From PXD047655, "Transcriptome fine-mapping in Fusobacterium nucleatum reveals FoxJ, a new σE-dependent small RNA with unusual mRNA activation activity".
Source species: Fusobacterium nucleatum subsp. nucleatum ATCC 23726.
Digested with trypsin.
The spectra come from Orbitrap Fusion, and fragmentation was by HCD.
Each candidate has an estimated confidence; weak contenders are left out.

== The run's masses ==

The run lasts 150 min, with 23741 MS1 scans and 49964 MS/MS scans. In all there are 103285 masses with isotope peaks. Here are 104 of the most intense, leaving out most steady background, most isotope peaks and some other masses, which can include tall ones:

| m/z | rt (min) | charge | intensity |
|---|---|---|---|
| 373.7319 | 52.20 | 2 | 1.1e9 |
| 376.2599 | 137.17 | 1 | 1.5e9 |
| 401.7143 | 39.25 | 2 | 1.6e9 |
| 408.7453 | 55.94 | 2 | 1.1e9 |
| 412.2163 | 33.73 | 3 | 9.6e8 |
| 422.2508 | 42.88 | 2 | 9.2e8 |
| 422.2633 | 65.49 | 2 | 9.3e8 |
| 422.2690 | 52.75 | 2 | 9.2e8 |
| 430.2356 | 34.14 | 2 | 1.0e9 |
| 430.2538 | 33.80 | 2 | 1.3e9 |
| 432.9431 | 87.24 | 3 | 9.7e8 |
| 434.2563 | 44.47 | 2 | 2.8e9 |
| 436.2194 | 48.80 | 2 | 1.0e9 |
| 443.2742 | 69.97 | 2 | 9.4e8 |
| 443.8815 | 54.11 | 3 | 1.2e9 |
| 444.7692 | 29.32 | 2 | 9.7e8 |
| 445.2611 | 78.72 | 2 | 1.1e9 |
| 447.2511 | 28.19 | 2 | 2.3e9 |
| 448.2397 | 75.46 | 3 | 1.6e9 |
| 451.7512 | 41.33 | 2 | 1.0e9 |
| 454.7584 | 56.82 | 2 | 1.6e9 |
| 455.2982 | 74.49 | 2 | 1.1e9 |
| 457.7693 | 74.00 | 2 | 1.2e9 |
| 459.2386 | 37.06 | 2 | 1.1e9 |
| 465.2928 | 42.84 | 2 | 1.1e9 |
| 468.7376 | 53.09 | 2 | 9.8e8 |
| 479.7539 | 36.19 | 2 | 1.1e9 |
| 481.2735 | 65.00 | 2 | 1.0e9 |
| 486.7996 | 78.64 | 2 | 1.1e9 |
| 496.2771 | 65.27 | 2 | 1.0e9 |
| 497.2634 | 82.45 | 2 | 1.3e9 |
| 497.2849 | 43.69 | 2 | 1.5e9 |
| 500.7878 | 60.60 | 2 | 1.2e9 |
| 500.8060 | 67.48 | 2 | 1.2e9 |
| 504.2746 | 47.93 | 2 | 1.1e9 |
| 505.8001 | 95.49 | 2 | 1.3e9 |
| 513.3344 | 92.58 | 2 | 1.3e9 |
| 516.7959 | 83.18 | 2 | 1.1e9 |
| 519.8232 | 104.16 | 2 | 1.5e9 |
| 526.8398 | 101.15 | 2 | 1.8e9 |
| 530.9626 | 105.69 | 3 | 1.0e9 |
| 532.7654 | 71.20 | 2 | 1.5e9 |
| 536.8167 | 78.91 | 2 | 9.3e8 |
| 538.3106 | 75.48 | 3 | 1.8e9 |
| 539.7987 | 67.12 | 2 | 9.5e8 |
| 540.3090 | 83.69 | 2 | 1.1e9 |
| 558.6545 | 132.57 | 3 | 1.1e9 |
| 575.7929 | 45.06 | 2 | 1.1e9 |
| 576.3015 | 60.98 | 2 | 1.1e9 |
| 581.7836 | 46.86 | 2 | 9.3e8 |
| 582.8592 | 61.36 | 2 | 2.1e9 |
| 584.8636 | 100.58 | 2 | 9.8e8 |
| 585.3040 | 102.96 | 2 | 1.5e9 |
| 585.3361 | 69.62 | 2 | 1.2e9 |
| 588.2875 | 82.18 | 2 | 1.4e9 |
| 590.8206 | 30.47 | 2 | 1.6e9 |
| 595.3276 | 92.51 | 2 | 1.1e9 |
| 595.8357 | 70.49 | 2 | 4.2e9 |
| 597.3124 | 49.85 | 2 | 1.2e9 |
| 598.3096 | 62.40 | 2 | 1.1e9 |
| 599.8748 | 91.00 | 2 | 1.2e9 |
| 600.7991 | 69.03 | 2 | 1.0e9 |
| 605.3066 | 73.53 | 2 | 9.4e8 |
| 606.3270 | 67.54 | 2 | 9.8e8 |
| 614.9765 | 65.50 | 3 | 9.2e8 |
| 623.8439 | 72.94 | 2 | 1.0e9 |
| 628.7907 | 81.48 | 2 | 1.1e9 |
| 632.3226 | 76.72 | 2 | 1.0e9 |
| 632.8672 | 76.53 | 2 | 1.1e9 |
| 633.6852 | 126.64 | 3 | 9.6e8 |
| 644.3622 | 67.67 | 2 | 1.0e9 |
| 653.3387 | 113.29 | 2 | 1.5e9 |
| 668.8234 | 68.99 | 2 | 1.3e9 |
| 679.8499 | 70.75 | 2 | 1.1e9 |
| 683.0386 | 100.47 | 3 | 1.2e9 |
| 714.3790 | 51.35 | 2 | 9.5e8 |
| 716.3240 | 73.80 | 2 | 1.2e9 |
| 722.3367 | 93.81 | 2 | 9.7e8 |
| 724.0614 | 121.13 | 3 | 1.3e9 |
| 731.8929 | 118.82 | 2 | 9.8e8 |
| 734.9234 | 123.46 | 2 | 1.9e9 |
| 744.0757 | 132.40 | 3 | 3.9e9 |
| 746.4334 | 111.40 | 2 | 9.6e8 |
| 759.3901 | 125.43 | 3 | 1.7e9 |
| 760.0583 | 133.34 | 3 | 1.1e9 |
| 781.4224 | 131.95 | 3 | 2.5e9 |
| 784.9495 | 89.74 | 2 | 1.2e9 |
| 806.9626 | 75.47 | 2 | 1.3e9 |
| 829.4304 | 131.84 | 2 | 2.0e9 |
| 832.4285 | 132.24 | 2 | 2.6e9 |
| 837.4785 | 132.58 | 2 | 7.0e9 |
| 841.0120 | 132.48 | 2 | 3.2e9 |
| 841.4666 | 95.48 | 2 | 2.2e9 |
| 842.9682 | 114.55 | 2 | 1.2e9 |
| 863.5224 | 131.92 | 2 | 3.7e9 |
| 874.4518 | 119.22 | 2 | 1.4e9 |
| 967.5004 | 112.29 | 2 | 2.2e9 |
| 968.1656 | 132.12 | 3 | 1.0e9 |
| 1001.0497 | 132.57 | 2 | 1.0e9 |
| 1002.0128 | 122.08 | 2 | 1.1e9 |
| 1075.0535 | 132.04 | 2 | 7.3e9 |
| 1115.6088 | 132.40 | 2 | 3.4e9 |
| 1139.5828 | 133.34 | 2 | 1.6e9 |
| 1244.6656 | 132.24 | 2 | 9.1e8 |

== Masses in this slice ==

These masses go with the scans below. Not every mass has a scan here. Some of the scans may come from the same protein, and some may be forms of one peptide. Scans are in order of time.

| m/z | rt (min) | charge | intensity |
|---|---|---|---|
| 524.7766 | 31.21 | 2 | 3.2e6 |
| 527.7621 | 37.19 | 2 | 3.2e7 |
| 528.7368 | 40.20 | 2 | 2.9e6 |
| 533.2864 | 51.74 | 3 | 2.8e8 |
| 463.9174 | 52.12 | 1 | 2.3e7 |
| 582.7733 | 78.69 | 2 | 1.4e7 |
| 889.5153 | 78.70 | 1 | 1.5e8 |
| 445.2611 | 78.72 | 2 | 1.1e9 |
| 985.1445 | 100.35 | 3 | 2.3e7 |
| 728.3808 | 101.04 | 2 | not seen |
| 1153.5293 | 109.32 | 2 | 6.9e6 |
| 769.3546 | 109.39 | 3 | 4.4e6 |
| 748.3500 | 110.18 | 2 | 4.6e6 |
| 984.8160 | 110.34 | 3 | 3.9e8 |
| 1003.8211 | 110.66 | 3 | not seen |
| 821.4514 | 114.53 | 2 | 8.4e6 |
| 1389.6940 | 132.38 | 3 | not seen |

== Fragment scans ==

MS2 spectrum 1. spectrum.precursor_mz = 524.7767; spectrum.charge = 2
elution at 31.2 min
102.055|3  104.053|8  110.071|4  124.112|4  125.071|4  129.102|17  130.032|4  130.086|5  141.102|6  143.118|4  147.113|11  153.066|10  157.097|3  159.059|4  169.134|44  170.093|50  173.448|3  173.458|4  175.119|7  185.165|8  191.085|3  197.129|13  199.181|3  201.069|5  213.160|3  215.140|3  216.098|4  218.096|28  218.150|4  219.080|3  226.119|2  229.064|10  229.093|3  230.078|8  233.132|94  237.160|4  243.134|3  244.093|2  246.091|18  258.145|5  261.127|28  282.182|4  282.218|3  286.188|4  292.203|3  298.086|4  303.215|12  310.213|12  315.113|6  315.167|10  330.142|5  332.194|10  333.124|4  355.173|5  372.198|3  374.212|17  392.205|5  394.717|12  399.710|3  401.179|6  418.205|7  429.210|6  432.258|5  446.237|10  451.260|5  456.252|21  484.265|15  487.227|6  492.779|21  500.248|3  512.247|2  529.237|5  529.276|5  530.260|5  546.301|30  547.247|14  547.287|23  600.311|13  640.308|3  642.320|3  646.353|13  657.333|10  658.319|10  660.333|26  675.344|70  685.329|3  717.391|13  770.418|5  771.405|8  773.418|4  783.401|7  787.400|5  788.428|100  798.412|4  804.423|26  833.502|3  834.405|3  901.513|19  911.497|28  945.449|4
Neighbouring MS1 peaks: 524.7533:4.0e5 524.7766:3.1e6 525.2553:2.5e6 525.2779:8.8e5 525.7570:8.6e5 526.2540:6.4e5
Possible sequences:
  M[Oxidation]LLENERK (prob. 99%)
From: Putative L-ribulose-5-phosphate 4-epimerase (fucA, D5RDA7)
Peak annotations:
788.43 y6
233.13 a2
675.34 y5
546.30 y4
261.13 b2
492.78 precursor-CH4SO²⁺
901.51 y7
374.21 b3
129.10 y1-H2O
197.13 b2-CH4SO
303.22 y2
394.72 y6²⁺
310.21 b3-CH4SO
147.11 y1
657.33 y5-H2O
658.32 y5-NH3
771.41 y6-NH3
104.05 immonium M
770.42 y6-H2O
130.09 y1-NH3
529.24 int(ENER)
529.28 y4-NH3
432.26 y3
451.26 y7²⁺
216.10 int(EN-CO)
286.19 y2-NH3
243.13 int(LE)
215.14 int(LE-CO)
102.06 immonium E
244.09 int(EN)
Probably mixed in: NMSAVTNNAK (2+, m/z 525.26): y2 218.15, b2 246.09, y3 332.19, b3 333.12, y4 446.24, y5 547.29, y6 646.35, y7 717.39, y8 804.42

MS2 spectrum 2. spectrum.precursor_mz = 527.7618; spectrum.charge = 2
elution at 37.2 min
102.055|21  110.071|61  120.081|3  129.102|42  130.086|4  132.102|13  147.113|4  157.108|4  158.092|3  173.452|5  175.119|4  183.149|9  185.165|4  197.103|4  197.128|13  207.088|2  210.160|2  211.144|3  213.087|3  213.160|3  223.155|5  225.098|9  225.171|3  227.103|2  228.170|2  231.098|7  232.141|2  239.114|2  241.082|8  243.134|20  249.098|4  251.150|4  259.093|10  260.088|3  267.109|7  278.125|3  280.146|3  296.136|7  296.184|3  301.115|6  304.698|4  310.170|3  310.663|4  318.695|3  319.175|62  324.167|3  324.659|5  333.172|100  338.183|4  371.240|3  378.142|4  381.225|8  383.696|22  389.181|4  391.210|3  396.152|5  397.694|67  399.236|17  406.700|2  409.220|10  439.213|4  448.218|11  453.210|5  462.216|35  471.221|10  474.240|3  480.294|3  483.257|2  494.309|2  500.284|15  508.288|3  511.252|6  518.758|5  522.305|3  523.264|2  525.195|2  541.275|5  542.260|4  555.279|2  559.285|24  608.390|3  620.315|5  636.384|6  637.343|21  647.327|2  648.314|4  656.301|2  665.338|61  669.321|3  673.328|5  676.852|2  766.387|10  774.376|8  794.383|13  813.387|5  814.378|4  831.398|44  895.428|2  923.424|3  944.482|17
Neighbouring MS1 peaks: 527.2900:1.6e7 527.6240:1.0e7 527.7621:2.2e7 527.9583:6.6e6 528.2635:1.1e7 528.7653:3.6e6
Possible sequences:
  RIEEHEEI (prob. 90%)
From: Putative L-ribulose-5-phosphate 4-epimerase (fucA, D5RDA7)
Peak annotations:
333.17 b5²⁺
397.69 b6²⁺
110.07 immonium H
665.34 b5
462.22 b7²⁺
637.34 a5
102.06 immonium E
243.13 y2-H2O
399.24 b3
132.10 y1
794.38 b6
766.39 a6
259.09 int(EE)
241.08 int(EE-H2O)
381.23 b3-H2O
267.11 int(EH)
231.10 int(EE-CO)
511.25 b4-NH3
324.66 b5-NH3²⁺
453.21 b7-H2O²⁺
518.76 precursor-H2O²⁺
396.15 int(EEH)
389.18 b6-NH3²⁺
648.31 b5-NH3
249.10 int(EH-H2O)
378.14 int(EEH-H2O)
324.17 b5-H2O²⁺
371.24 a3
923.42 b7
239.11 int(EH-CO)
895.43 a7
525.20 int(EEHE)
647.33 b5-H2O
Probably mixed in: KVIASHIGTNPETGR (3+, m/z 527.29): y1 175.12, b2 228.17, y2 232.14, y5 559.29, b6 636.38, y6 673.33, y7 774.38, y8 831.40, y9 944.48

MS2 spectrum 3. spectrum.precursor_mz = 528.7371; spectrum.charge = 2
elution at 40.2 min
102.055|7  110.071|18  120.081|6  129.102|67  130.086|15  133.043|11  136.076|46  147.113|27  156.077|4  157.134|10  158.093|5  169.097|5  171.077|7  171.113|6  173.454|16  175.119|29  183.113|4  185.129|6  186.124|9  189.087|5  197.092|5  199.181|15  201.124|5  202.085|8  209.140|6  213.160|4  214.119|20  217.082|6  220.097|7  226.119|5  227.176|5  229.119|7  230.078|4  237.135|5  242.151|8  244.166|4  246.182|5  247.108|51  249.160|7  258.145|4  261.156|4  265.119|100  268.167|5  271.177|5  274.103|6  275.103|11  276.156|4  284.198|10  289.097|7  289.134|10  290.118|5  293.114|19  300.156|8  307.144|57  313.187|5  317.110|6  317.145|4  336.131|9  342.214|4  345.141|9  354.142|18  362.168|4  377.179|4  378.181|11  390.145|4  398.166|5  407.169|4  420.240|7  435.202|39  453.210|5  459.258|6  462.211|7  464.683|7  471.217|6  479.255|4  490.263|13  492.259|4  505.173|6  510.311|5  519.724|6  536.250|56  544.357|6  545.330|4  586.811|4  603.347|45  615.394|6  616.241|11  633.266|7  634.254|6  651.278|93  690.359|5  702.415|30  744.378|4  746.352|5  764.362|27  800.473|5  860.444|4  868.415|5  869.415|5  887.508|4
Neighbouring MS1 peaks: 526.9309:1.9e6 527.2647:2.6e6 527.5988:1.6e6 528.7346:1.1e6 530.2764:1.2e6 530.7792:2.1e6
Possible sequences:
  EYLDTGAC[Carbamidomethyl]K (prob. 99%)
From: 4-phosphoerythronate dehydrogenase (pdxB, D5RE86)
Peak annotations:
265.12 a2
651.28 y6
129.10 y1-H2O
307.14 y2
536.25 y5
136.08 immonium Y
435.20 y4
764.36 y7
147.11 y1
293.11 b2
130.09 y1-NH3
275.10 b2-H2O
378.18 y3
133.04 immonium C(cam)
289.13 y2-H2O
345.14 int(DTGA)
229.12 int(LD)
102.06 a1
289.10 int(GAC[Carbamidomethyl])
633.27 y6-H2O
634.25 y6-NH3
274.10 int(DTG)
217.08 int(DT)
189.09 int(DT-CO)
746.35 y7-H2O
201.12 int(LD-CO)
290.12 y2-NH3
390.15 int(TGAC[Carbamidomethyl])

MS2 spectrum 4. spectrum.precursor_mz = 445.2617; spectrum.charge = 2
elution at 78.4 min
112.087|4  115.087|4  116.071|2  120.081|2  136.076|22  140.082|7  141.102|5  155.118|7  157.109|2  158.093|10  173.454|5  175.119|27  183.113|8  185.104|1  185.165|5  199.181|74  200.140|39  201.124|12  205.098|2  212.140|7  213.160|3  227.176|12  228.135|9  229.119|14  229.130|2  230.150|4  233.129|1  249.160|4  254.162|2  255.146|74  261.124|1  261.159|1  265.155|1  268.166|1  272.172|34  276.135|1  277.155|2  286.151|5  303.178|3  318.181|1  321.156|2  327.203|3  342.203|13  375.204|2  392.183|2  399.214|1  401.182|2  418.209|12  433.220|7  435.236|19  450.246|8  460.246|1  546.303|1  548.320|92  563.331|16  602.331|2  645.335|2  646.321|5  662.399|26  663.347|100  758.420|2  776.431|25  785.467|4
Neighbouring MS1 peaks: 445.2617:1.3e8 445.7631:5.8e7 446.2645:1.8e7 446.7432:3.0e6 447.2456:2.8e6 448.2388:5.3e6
Possible sequences:
  LLDLYPR (prob. 99%)
From: 4-phosphoerythronate dehydrogenase (pdxB, D5RE86)
Peak annotations:
663.35 y5
548.32 y4
199.18 a2
255.15 y2-NH3
272.17 y2
175.12 y1
776.43 y6
136.08 immonium Y
435.24 y3
229.12 int(LD)
342.20 b3
418.21 y3-NH3
201.12 int(LD-CO)
227.18 b2
158.09 y1-NH3
646.32 y5-NH3
112.09 immonium R-NH3
249.16 int(LY-CO)
254.16 y2-H2O
277.16 int(LY)
645.34 y5-H2O
157.11 y1-H2O
392.18 int(DLY)
758.42 y6-H2O
261.12 int(YP)
233.13 int(YP-CO)
Probably mixed in: NIVIFGAR (2+, m/z 445.27): b2 228.14, y3 303.18, b3 327.20, y4 450.25, y5 563.33, y6 662.40

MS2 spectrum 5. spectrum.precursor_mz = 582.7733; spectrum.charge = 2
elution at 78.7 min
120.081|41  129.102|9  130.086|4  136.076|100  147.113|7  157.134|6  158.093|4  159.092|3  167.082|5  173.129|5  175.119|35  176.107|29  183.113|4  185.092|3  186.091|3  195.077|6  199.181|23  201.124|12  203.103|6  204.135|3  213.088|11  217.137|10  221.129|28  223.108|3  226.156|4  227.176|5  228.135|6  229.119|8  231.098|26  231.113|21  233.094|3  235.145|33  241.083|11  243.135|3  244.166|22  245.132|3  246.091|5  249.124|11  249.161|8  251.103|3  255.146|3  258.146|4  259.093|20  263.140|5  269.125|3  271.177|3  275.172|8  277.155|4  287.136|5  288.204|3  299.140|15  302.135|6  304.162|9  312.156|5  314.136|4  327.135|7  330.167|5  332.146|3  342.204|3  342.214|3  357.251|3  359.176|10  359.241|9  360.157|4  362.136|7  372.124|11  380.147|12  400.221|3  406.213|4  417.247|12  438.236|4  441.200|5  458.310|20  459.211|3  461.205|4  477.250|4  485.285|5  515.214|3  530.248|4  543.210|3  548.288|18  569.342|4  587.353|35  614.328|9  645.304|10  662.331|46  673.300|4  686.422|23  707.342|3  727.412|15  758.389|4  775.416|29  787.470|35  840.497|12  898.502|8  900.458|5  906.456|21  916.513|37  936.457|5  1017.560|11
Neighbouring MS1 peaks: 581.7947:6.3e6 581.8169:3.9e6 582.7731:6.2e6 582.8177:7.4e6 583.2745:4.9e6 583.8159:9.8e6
Possible sequences:
  EEMLNMIER (prob. 99%)
From: Putative L-ribulose-5-phosphate 4-epimerase (fucA, D5RDA7)
Peak annotations:
662.33 y5
175.12 y1
775.42 y6
231.10 a2
906.46 y7
259.09 b2
548.29 y4
417.25 y3
241.08 b2-H2O
372.12 b3-H2O
645.30 y5-NH3
359.18 int(MLN)
304.16 y2
362.14 a3
287.14 y2-NH3
758.39 y6-NH3
158.09 y1-NH3
400.22 y3-NH3
Probably mixed in: IIDITEAMQK (2+, m/z 581.31): y1 147.11, b2 227.18, y2 275.17, b3 342.20, y3 406.21, y4 477.25, y6 707.34

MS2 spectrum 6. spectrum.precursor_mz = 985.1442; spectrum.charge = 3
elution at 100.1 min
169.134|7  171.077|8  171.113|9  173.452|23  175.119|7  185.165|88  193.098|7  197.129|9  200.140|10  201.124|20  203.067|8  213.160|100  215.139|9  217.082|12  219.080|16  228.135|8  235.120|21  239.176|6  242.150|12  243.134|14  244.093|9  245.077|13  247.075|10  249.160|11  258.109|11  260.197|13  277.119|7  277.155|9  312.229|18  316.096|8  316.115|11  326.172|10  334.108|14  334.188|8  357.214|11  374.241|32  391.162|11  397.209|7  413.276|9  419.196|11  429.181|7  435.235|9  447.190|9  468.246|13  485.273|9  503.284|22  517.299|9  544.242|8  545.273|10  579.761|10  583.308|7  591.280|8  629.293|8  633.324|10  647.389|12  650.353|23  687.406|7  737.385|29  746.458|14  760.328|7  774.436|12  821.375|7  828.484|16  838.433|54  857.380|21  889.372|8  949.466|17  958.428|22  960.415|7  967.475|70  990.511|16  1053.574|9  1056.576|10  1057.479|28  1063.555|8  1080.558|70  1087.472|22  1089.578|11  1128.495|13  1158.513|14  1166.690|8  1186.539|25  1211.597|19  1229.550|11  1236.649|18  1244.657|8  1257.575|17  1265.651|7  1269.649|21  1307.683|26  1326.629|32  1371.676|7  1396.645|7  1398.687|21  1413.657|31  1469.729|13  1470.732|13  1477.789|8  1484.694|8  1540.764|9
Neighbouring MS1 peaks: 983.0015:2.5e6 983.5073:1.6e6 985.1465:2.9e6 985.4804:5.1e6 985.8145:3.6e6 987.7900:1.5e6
Possible sequences:
  VLVTPHVGSYTDEAASN[Deamidated]MIETSFENLK (prob. 99%)
From: 4-phosphoerythronate dehydrogenase (pdxB, D5RE86)
Peak annotations:
213.16 b2
185.17 a2
967.48 y8
1080.56 y9
838.43 y7
1326.63 y11
374.24 y3
1413.66 y12
737.39 y6
650.35 y5
503.28 y4
235.12 int(PH)
1398.69 b13
1269.65 b12
201.12 int(VT)
1211.60 y10
312.23 b3
949.47 y8-H2O
219.08 int(N[Deamidated]M-CO)
243.13 int(IE)
746.46 b7
334.11 int(SN[Deamidated]M)
260.20 y2
1470.73 b14 M+1
1469.73 b14
245.08 int(DE)
647.39 b6
217.08 int(TD)
316.12 int(DEA)
391.16 int(FEN)
357.21 y3-NH3
200.14 int(NL-CO)
247.08 int(N[Deamidated]M)
633.32 y5-NH3
485.27 y4-H2O
447.19 int(SN[Deamidated]MI)
244.09 int(EN)
1053.57 b10
413.28 b4
435.24 int(VTPH)
1540.76 b15
215.14 int(IE-CO)
203.07 int(SN[Deamidated])
316.10 int(SN[Deamidated]M-H2O)
228.14 int(NL)
334.19 int(PHV)
1484.69 y13
1396.65 y12-NH3
277.12 int(FE)

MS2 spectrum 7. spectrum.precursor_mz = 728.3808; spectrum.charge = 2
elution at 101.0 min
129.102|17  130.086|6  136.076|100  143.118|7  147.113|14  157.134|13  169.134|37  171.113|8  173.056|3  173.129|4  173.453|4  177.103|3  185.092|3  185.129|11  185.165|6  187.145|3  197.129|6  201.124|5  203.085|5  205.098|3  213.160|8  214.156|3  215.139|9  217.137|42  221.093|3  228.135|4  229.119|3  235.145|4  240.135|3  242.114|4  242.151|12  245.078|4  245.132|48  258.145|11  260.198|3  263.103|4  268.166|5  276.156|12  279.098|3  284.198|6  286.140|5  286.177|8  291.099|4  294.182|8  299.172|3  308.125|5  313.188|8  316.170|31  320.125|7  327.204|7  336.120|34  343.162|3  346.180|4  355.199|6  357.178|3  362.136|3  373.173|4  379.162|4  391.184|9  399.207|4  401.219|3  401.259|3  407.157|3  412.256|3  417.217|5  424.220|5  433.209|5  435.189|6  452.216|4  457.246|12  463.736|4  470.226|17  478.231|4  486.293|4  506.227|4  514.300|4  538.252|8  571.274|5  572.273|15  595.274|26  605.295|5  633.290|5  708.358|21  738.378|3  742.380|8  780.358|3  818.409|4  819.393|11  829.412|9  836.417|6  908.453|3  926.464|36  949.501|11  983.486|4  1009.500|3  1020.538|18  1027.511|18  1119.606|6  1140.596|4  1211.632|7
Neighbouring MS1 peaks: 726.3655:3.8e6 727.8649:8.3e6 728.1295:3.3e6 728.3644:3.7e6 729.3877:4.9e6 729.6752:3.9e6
Possible sequences:
  LMAITPSGIDYFK (prob. 99%)
From: Putative L-ribulose-5-phosphate 4-epimerase (fucA, D5RDA7)
Peak annotations:
136.08 immonium Y
245.13 b2
217.14 a2
926.46 y8
316.17 b3
1027.51 y9
470.23 int(PSGID)
129.10 y1-H2O
572.27 y4
147.11 y1
457.25 y3
258.15 int(SGI)
829.41 y7
742.38 y6
286.18 int(AIT)
294.18 y2
1211.63 y11
130.09 y1-NH3
355.20 int(PSGI)
633.29 int(PSGIDY)
286.14 int(TPS)
268.17 int(AIT-H2O)
417.22 int(MAIT)
1140.60 y10
463.74 y8²⁺
242.11 int(PSG)
373.17 int(SGID)
343.16 int(TPSG)
908.45 y8-H2O
240.14 int(SGI-H2O)
1009.50 y9-H2O
Probably mixed in: DGYVALQLGFDEK (2+, m/z 727.86): b2 173.06, y2 276.16, b3 336.12, y3 391.18, b4 435.19, b5 506.23, y4 538.25, y5 595.27, y6 708.36, y7 836.42, y8 949.50, y9 1020.54, y10 1119.61

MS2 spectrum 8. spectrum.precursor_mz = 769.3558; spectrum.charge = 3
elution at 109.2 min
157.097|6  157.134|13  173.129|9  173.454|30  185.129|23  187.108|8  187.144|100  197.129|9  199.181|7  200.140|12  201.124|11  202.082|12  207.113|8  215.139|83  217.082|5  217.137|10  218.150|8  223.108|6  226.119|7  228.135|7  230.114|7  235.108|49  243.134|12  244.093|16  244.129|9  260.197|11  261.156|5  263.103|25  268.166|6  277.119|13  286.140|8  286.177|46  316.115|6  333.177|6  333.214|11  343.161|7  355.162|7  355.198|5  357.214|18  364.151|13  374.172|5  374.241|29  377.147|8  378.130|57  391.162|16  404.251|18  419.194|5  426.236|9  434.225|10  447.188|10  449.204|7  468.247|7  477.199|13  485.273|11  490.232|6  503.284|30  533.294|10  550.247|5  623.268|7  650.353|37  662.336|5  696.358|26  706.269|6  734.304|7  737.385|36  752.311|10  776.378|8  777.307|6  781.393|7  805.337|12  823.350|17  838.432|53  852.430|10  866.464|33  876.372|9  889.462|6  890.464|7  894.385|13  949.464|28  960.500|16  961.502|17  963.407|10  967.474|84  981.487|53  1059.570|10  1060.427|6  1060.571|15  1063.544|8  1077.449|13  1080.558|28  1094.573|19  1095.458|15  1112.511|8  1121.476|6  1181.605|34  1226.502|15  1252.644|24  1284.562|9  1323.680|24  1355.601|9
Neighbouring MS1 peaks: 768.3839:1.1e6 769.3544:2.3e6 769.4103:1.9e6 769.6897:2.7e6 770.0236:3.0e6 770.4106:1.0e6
Compared with scan 6, the neutral mass is about 647.37 Da lighter. The peaks in common include scan 6's y2, y3, y4, y5, y6, y7, y8 and y9.
Possible sequences:
  VGSYTDEAASNMIETSFENLK (prob. 99%)
From: 4-phosphoerythronate dehydrogenase (pdxB, D5RE86)
Peak annotations:
967.47 y8
838.43 y7
650.35 y5
737.39 y6
503.28 y4
374.24 y3
949.46 y8-H2O
1080.56 y9
357.21 y3-NH3
823.35 b8
391.16 int(FEN)
1095.46 b11
1226.50 b12
364.15 int(SFE)
894.39 b9
1077.45 b11-H2O
805.34 b8-H2O
260.20 y2
485.27 y4-H2O
963.41 b10-H2O
752.31 b7
876.37 b9-H2O
244.13 b3
734.30 b7-H2O
230.11 int(AAS)
623.27 b6
226.12 b3-H2O
490.23 b5-H2O
157.10 b2
316.12 int(DEA)
374.17 int(MIE)

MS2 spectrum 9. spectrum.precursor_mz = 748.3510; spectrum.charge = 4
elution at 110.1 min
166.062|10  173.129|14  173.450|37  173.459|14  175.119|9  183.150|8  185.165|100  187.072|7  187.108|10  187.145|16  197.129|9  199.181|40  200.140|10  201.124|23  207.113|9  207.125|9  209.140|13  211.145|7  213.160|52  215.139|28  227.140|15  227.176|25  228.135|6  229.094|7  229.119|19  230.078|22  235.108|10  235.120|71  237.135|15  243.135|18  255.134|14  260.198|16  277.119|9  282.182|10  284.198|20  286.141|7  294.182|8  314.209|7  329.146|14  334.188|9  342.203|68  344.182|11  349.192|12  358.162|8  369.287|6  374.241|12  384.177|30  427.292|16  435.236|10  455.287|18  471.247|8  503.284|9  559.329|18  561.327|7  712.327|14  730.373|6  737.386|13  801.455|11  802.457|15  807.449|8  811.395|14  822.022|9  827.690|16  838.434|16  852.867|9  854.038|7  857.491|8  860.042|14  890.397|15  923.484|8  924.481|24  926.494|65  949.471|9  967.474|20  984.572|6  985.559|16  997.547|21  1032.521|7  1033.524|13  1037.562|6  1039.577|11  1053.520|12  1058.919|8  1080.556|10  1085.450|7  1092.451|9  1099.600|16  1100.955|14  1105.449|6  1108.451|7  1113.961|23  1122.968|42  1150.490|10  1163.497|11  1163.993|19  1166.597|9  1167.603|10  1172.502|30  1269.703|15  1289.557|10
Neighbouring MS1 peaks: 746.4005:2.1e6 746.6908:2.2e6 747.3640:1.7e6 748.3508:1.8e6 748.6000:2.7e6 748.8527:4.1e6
Relative to scan 6, this peptide measures about 36.96 Da heavier. Shared peaks include that scan's b2, y2, y3, y4, y6, y7, y8 and y9.
Possible sequences:
  VLVTPHVGSYTDEAASNMIETSFENLK with a calcium ion in place of two protons (+37.947 Da); the site is not settled (prob. 90%)
From: 4-phosphoerythronate dehydrogenase (pdxB, D5RE86)
Peak annotations:
185.17 a2
213.16 b2
1122.97 y20²⁺
1172.50 y21²⁺
1113.96 y20-H2O²⁺
967.47 y8
1163.99 y21-NH3²⁺
827.69 y22³⁺
838.43 y7
260.20 y2
890.40 b17²⁺
860.04 y23³⁺
737.39 y6
374.24 y3
1163.50 y21-H2O²⁺
344.18 int(IET)
435.24 int(VTPH)
1080.56 y9
1289.56 y23²⁺
503.28 y4
334.19 int(PHV)
949.47 y8-H2O
1085.45 y19-H2O²⁺
314.21 int(LVT)

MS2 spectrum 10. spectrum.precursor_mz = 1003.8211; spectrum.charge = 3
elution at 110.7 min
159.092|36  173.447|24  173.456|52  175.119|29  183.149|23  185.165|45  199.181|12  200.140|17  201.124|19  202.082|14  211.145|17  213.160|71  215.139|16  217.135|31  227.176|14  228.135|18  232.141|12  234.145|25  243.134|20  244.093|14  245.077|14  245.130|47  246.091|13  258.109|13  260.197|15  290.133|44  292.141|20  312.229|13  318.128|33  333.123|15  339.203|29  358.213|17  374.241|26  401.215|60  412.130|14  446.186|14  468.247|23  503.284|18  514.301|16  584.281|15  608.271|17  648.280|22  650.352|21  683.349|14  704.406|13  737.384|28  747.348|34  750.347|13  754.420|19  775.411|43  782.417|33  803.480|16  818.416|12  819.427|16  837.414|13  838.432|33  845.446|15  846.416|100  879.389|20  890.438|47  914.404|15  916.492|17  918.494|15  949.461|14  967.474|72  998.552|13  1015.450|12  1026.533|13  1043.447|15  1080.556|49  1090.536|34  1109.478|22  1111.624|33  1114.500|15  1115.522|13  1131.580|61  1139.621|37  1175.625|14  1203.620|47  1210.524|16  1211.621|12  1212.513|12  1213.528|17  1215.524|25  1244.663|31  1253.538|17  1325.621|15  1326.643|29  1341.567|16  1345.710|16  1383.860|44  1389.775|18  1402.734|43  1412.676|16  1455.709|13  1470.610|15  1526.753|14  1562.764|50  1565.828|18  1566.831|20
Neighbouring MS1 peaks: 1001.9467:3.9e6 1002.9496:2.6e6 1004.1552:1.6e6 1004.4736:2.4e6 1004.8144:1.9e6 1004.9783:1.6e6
Compared with scan 9, this peptide measures about 19.07 Da heavier. Recurring here: that scan's b2, y2, y3, y4, y6, y7, y8 and y9.
Possible sequences:
  VLVTPH[Carbamidomethyl]VGSYTDEAASNMIETSFENLK (prob. 70%)
  none of these (prob. 30%)
From: 4-phosphoerythronate dehydrogenase (pdxB, D5RE86), if the peptide is right
Peak annotations:
967.47 y8
213.16 b2
1080.56 y9
185.17 a2
318.13 int(ETS)
838.43 y7
737.38 y6
374.24 y3
650.35 y5
503.28 y4
803.48 b7
1412.68 y12
260.20 y2
333.12 int(SNM)
949.46 y8-H2O
1526.75 b14
1455.71 b13
704.41 b6
312.23 b3

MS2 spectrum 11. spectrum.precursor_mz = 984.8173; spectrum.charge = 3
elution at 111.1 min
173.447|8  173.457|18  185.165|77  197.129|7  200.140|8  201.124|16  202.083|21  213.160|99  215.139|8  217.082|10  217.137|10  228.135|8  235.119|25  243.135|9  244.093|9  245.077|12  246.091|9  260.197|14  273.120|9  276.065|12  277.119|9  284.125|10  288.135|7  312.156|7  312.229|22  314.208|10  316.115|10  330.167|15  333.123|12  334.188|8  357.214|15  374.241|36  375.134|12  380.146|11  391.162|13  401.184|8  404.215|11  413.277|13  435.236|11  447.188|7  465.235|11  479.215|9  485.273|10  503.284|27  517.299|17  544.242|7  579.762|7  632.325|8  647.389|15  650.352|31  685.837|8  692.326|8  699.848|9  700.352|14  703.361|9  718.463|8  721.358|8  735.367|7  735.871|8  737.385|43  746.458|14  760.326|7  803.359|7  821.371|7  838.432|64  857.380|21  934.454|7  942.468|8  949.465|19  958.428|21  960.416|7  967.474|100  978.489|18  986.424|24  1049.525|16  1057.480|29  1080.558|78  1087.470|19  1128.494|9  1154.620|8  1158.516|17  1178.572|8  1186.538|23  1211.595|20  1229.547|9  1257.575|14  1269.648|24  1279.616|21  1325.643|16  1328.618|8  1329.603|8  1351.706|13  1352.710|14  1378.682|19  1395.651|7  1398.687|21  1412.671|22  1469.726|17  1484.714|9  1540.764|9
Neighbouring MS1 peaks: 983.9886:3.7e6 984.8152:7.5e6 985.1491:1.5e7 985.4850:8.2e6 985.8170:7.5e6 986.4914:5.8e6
Against scan 6, the neutral mass is about 0.98 Da lighter. The peaks in common include scan 6's y3, y4, y5, y6, y7, y8, y9 and y10. Shifted by that mass: scan 6's y11 to 1325.64, y12 to 1412.67.
Possible sequences:
  VLVTPHVGSYTDEAASNMIETSFENLK (prob. 99%)
From: 4-phosphoerythronate dehydrogenase (pdxB, D5RE86)
Peak annotations:
967.47 y8
213.16 b2
1080.56 y9
185.17 a2
838.43 y7
737.39 y6
374.24 y3
650.35 y5
503.28 y4
235.12 int(PH)
1269.65 b12
312.23 b3
1412.67 y12
1398.69 b13
202.08 int(SN)
1211.60 y10
949.47 y8-H2O
1469.73 b14
1325.64 y11
201.12 int(VT)
357.21 y3-NH3
647.39 b6
746.46 b7
260.20 y2
700.35 b13²⁺ M+1
413.28 b4
391.16 int(FEN)
245.08 int(DE)
333.12 int(SNM)
380.15 int(YTD)
435.24 int(VTPH)
316.12 int(DEA)
485.27 y4-H2O
314.21 int(LVT)
217.08 int(TD)
244.09 int(EN)
1540.76 b15
277.12 int(FE)
246.09 int(NM)
699.85 b13²⁺
273.12 int(ASN)
243.14 int(IE)
334.19 int(PHV)
215.14 int(IE-CO)
735.87 b14²⁺ M+1
718.46 a7
1154.62 b11
200.14 int(NL-CO)
228.14 int(NL)
735.37 b14²⁺
1395.65 y12-NH3

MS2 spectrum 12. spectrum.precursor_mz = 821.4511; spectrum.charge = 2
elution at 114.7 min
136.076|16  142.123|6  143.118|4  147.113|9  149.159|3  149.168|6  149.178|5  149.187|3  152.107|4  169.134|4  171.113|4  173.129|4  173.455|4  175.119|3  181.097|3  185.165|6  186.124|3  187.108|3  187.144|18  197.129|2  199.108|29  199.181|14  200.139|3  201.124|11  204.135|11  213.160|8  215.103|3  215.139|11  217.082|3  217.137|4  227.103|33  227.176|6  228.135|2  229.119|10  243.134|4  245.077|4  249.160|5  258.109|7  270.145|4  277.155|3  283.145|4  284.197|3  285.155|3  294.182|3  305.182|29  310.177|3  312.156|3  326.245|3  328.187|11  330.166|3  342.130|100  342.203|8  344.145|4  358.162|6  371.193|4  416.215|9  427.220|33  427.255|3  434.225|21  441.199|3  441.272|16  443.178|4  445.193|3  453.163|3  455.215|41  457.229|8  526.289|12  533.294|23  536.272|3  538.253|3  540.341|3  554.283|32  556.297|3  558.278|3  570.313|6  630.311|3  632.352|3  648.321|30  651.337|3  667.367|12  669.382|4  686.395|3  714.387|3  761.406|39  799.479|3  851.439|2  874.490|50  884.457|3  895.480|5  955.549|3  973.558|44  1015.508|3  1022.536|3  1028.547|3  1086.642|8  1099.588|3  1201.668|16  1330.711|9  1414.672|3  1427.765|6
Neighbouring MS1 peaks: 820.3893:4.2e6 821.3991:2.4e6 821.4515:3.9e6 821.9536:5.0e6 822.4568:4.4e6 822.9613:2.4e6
Possible sequences:
  LTPEDIVIIDVETGK (prob. 99%)
From: Putative L-ribulose-5-phosphate 4-epimerase (fucA, D5RDA7)
Peak annotations:
342.13 int(PED)
874.49 y8
973.56 y9
455.22 int(PEDI)
761.41 y7
554.28 int(PEDIV)
648.32 y6
305.18 y3
533.29 y5
434.23 y4
187.14 a2
1201.67 y11
441.27 int(DIVI)
667.37 int(PEDIVI)
204.14 y2
328.19 int(DIV)
215.14 b2
416.22 y4-H2O
1330.71 y12
147.11 y1
457.23 int(EDIV)
1086.64 y10
342.20 int(IID)
1427.77 y13
358.16 int(EDI)
443.18 int(TPED)
344.15 int(DVE)
294.18 b3-H2O
538.25 b5-H2O
312.16 int(VET-H2O)
284.20 a3
187.11 y2-NH3
330.17 int(VET)
326.25 int(IVI)
714.39 y13²⁺
445.19 int(DVET)
955.55 y9-H2O
186.12 y2-H2O
651.34 b6-H2O
630.31 y6-H2O
197.13 b2-H2O

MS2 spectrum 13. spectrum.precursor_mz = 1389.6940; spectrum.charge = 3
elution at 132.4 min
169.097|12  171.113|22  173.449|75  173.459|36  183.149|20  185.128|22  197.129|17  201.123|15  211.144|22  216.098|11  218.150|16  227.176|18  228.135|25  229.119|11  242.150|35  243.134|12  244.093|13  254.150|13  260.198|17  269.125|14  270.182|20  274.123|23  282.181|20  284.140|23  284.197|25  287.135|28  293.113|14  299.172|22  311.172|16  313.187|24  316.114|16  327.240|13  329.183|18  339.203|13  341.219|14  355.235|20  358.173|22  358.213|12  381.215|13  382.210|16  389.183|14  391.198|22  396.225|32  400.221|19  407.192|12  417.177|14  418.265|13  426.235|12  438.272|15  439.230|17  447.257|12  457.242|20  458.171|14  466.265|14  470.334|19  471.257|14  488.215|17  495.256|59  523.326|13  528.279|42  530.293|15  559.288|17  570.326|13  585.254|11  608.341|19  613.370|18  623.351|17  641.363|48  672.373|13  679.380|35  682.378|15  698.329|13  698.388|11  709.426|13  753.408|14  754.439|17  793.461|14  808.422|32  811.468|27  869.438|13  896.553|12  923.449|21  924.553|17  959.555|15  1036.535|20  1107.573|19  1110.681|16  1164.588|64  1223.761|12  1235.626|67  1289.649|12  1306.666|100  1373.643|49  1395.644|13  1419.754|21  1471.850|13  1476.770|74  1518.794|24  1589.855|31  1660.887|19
Possible sequences:
  YATAISC[Carbamidomethyl]TDIEGLPAINYLLAVAGTDVPC[Carbamidomethyl]AEYATYGTIK isolated at M+1 (prob. 55%)
  none of these (prob. 45%)
From: Putative L-ribulose-5-phosphate 4-epimerase (fucA, D5RDA7), if the peptide is right
Peak annotations:
1373.64 y12
260.20 y2
201.12 y4-NH3²⁺
682.38 y6
389.18 b4-H2O
753.41 y7
418.27 y4
1395.64 b13
407.19 b4

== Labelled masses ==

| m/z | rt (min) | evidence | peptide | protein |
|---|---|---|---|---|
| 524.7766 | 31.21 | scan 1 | M[Oxidation]LLENERK | fucA |
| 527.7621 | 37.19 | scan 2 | RIEEHEEI | fucA |
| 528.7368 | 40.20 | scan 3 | EYLDTGAC[Carbamidomethyl]K | pdxB |
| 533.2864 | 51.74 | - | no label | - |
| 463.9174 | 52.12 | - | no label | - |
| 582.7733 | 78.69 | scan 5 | EEMLNMIER | fucA |
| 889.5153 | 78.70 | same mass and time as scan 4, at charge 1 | LLDLYPR | pdxB |
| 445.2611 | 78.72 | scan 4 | LLDLYPR | pdxB |
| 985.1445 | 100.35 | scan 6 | VLVTPHVGSYTDEAASN[Deamidated]MIETSFENLK | pdxB |
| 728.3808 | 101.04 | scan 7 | LMAITPSGIDYFK | fucA |
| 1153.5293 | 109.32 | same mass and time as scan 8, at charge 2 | VGSYTDEAASNMIETSFENLK | pdxB |
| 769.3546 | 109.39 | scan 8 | VGSYTDEAASNMIETSFENLK | pdxB |
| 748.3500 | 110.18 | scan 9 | VLVTPHVGSYTDEAASNMIETSFENLK with a calcium ion in place of two protons (+37.947 Da) (unlocalised) | pdxB |
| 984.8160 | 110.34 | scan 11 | VLVTPHVGSYTDEAASNMIETSFENLK | pdxB |
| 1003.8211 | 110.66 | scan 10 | VLVTPH[Carbamidomethyl]VGSYTDEAASNMIETSFENLK (uncertain) | pdxB, if the peptide is right |
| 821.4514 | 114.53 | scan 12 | LTPEDIVIIDVETGK | fucA |
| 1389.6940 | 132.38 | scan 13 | YATAISC[Carbamidomethyl]TDIEGLPAINYLLAVAGTDVPC[Carbamidomethyl]AEYATYGTIK isolated at M+1 (uncertain) | fucA, if the peptide is right |

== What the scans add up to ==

- Scans 1, 2, 5, 7 and 12: 5 peptides of Putative L-ribulose-5-phosphate 4-epimerase (fucA, D5RDA7). These scans cover residues 1-8, 39-66, 200-208 and 215-222 of its 222 residues. Scan 13 may belong here too.
- Scans 3, 4, 6, 8, 9 and 11: 4 peptides of 4-phosphoerythronate dehydrogenase (pdxB, D5RE86). These scans cover residues 291-333 of its 338 residues. Scan 10 may belong here too.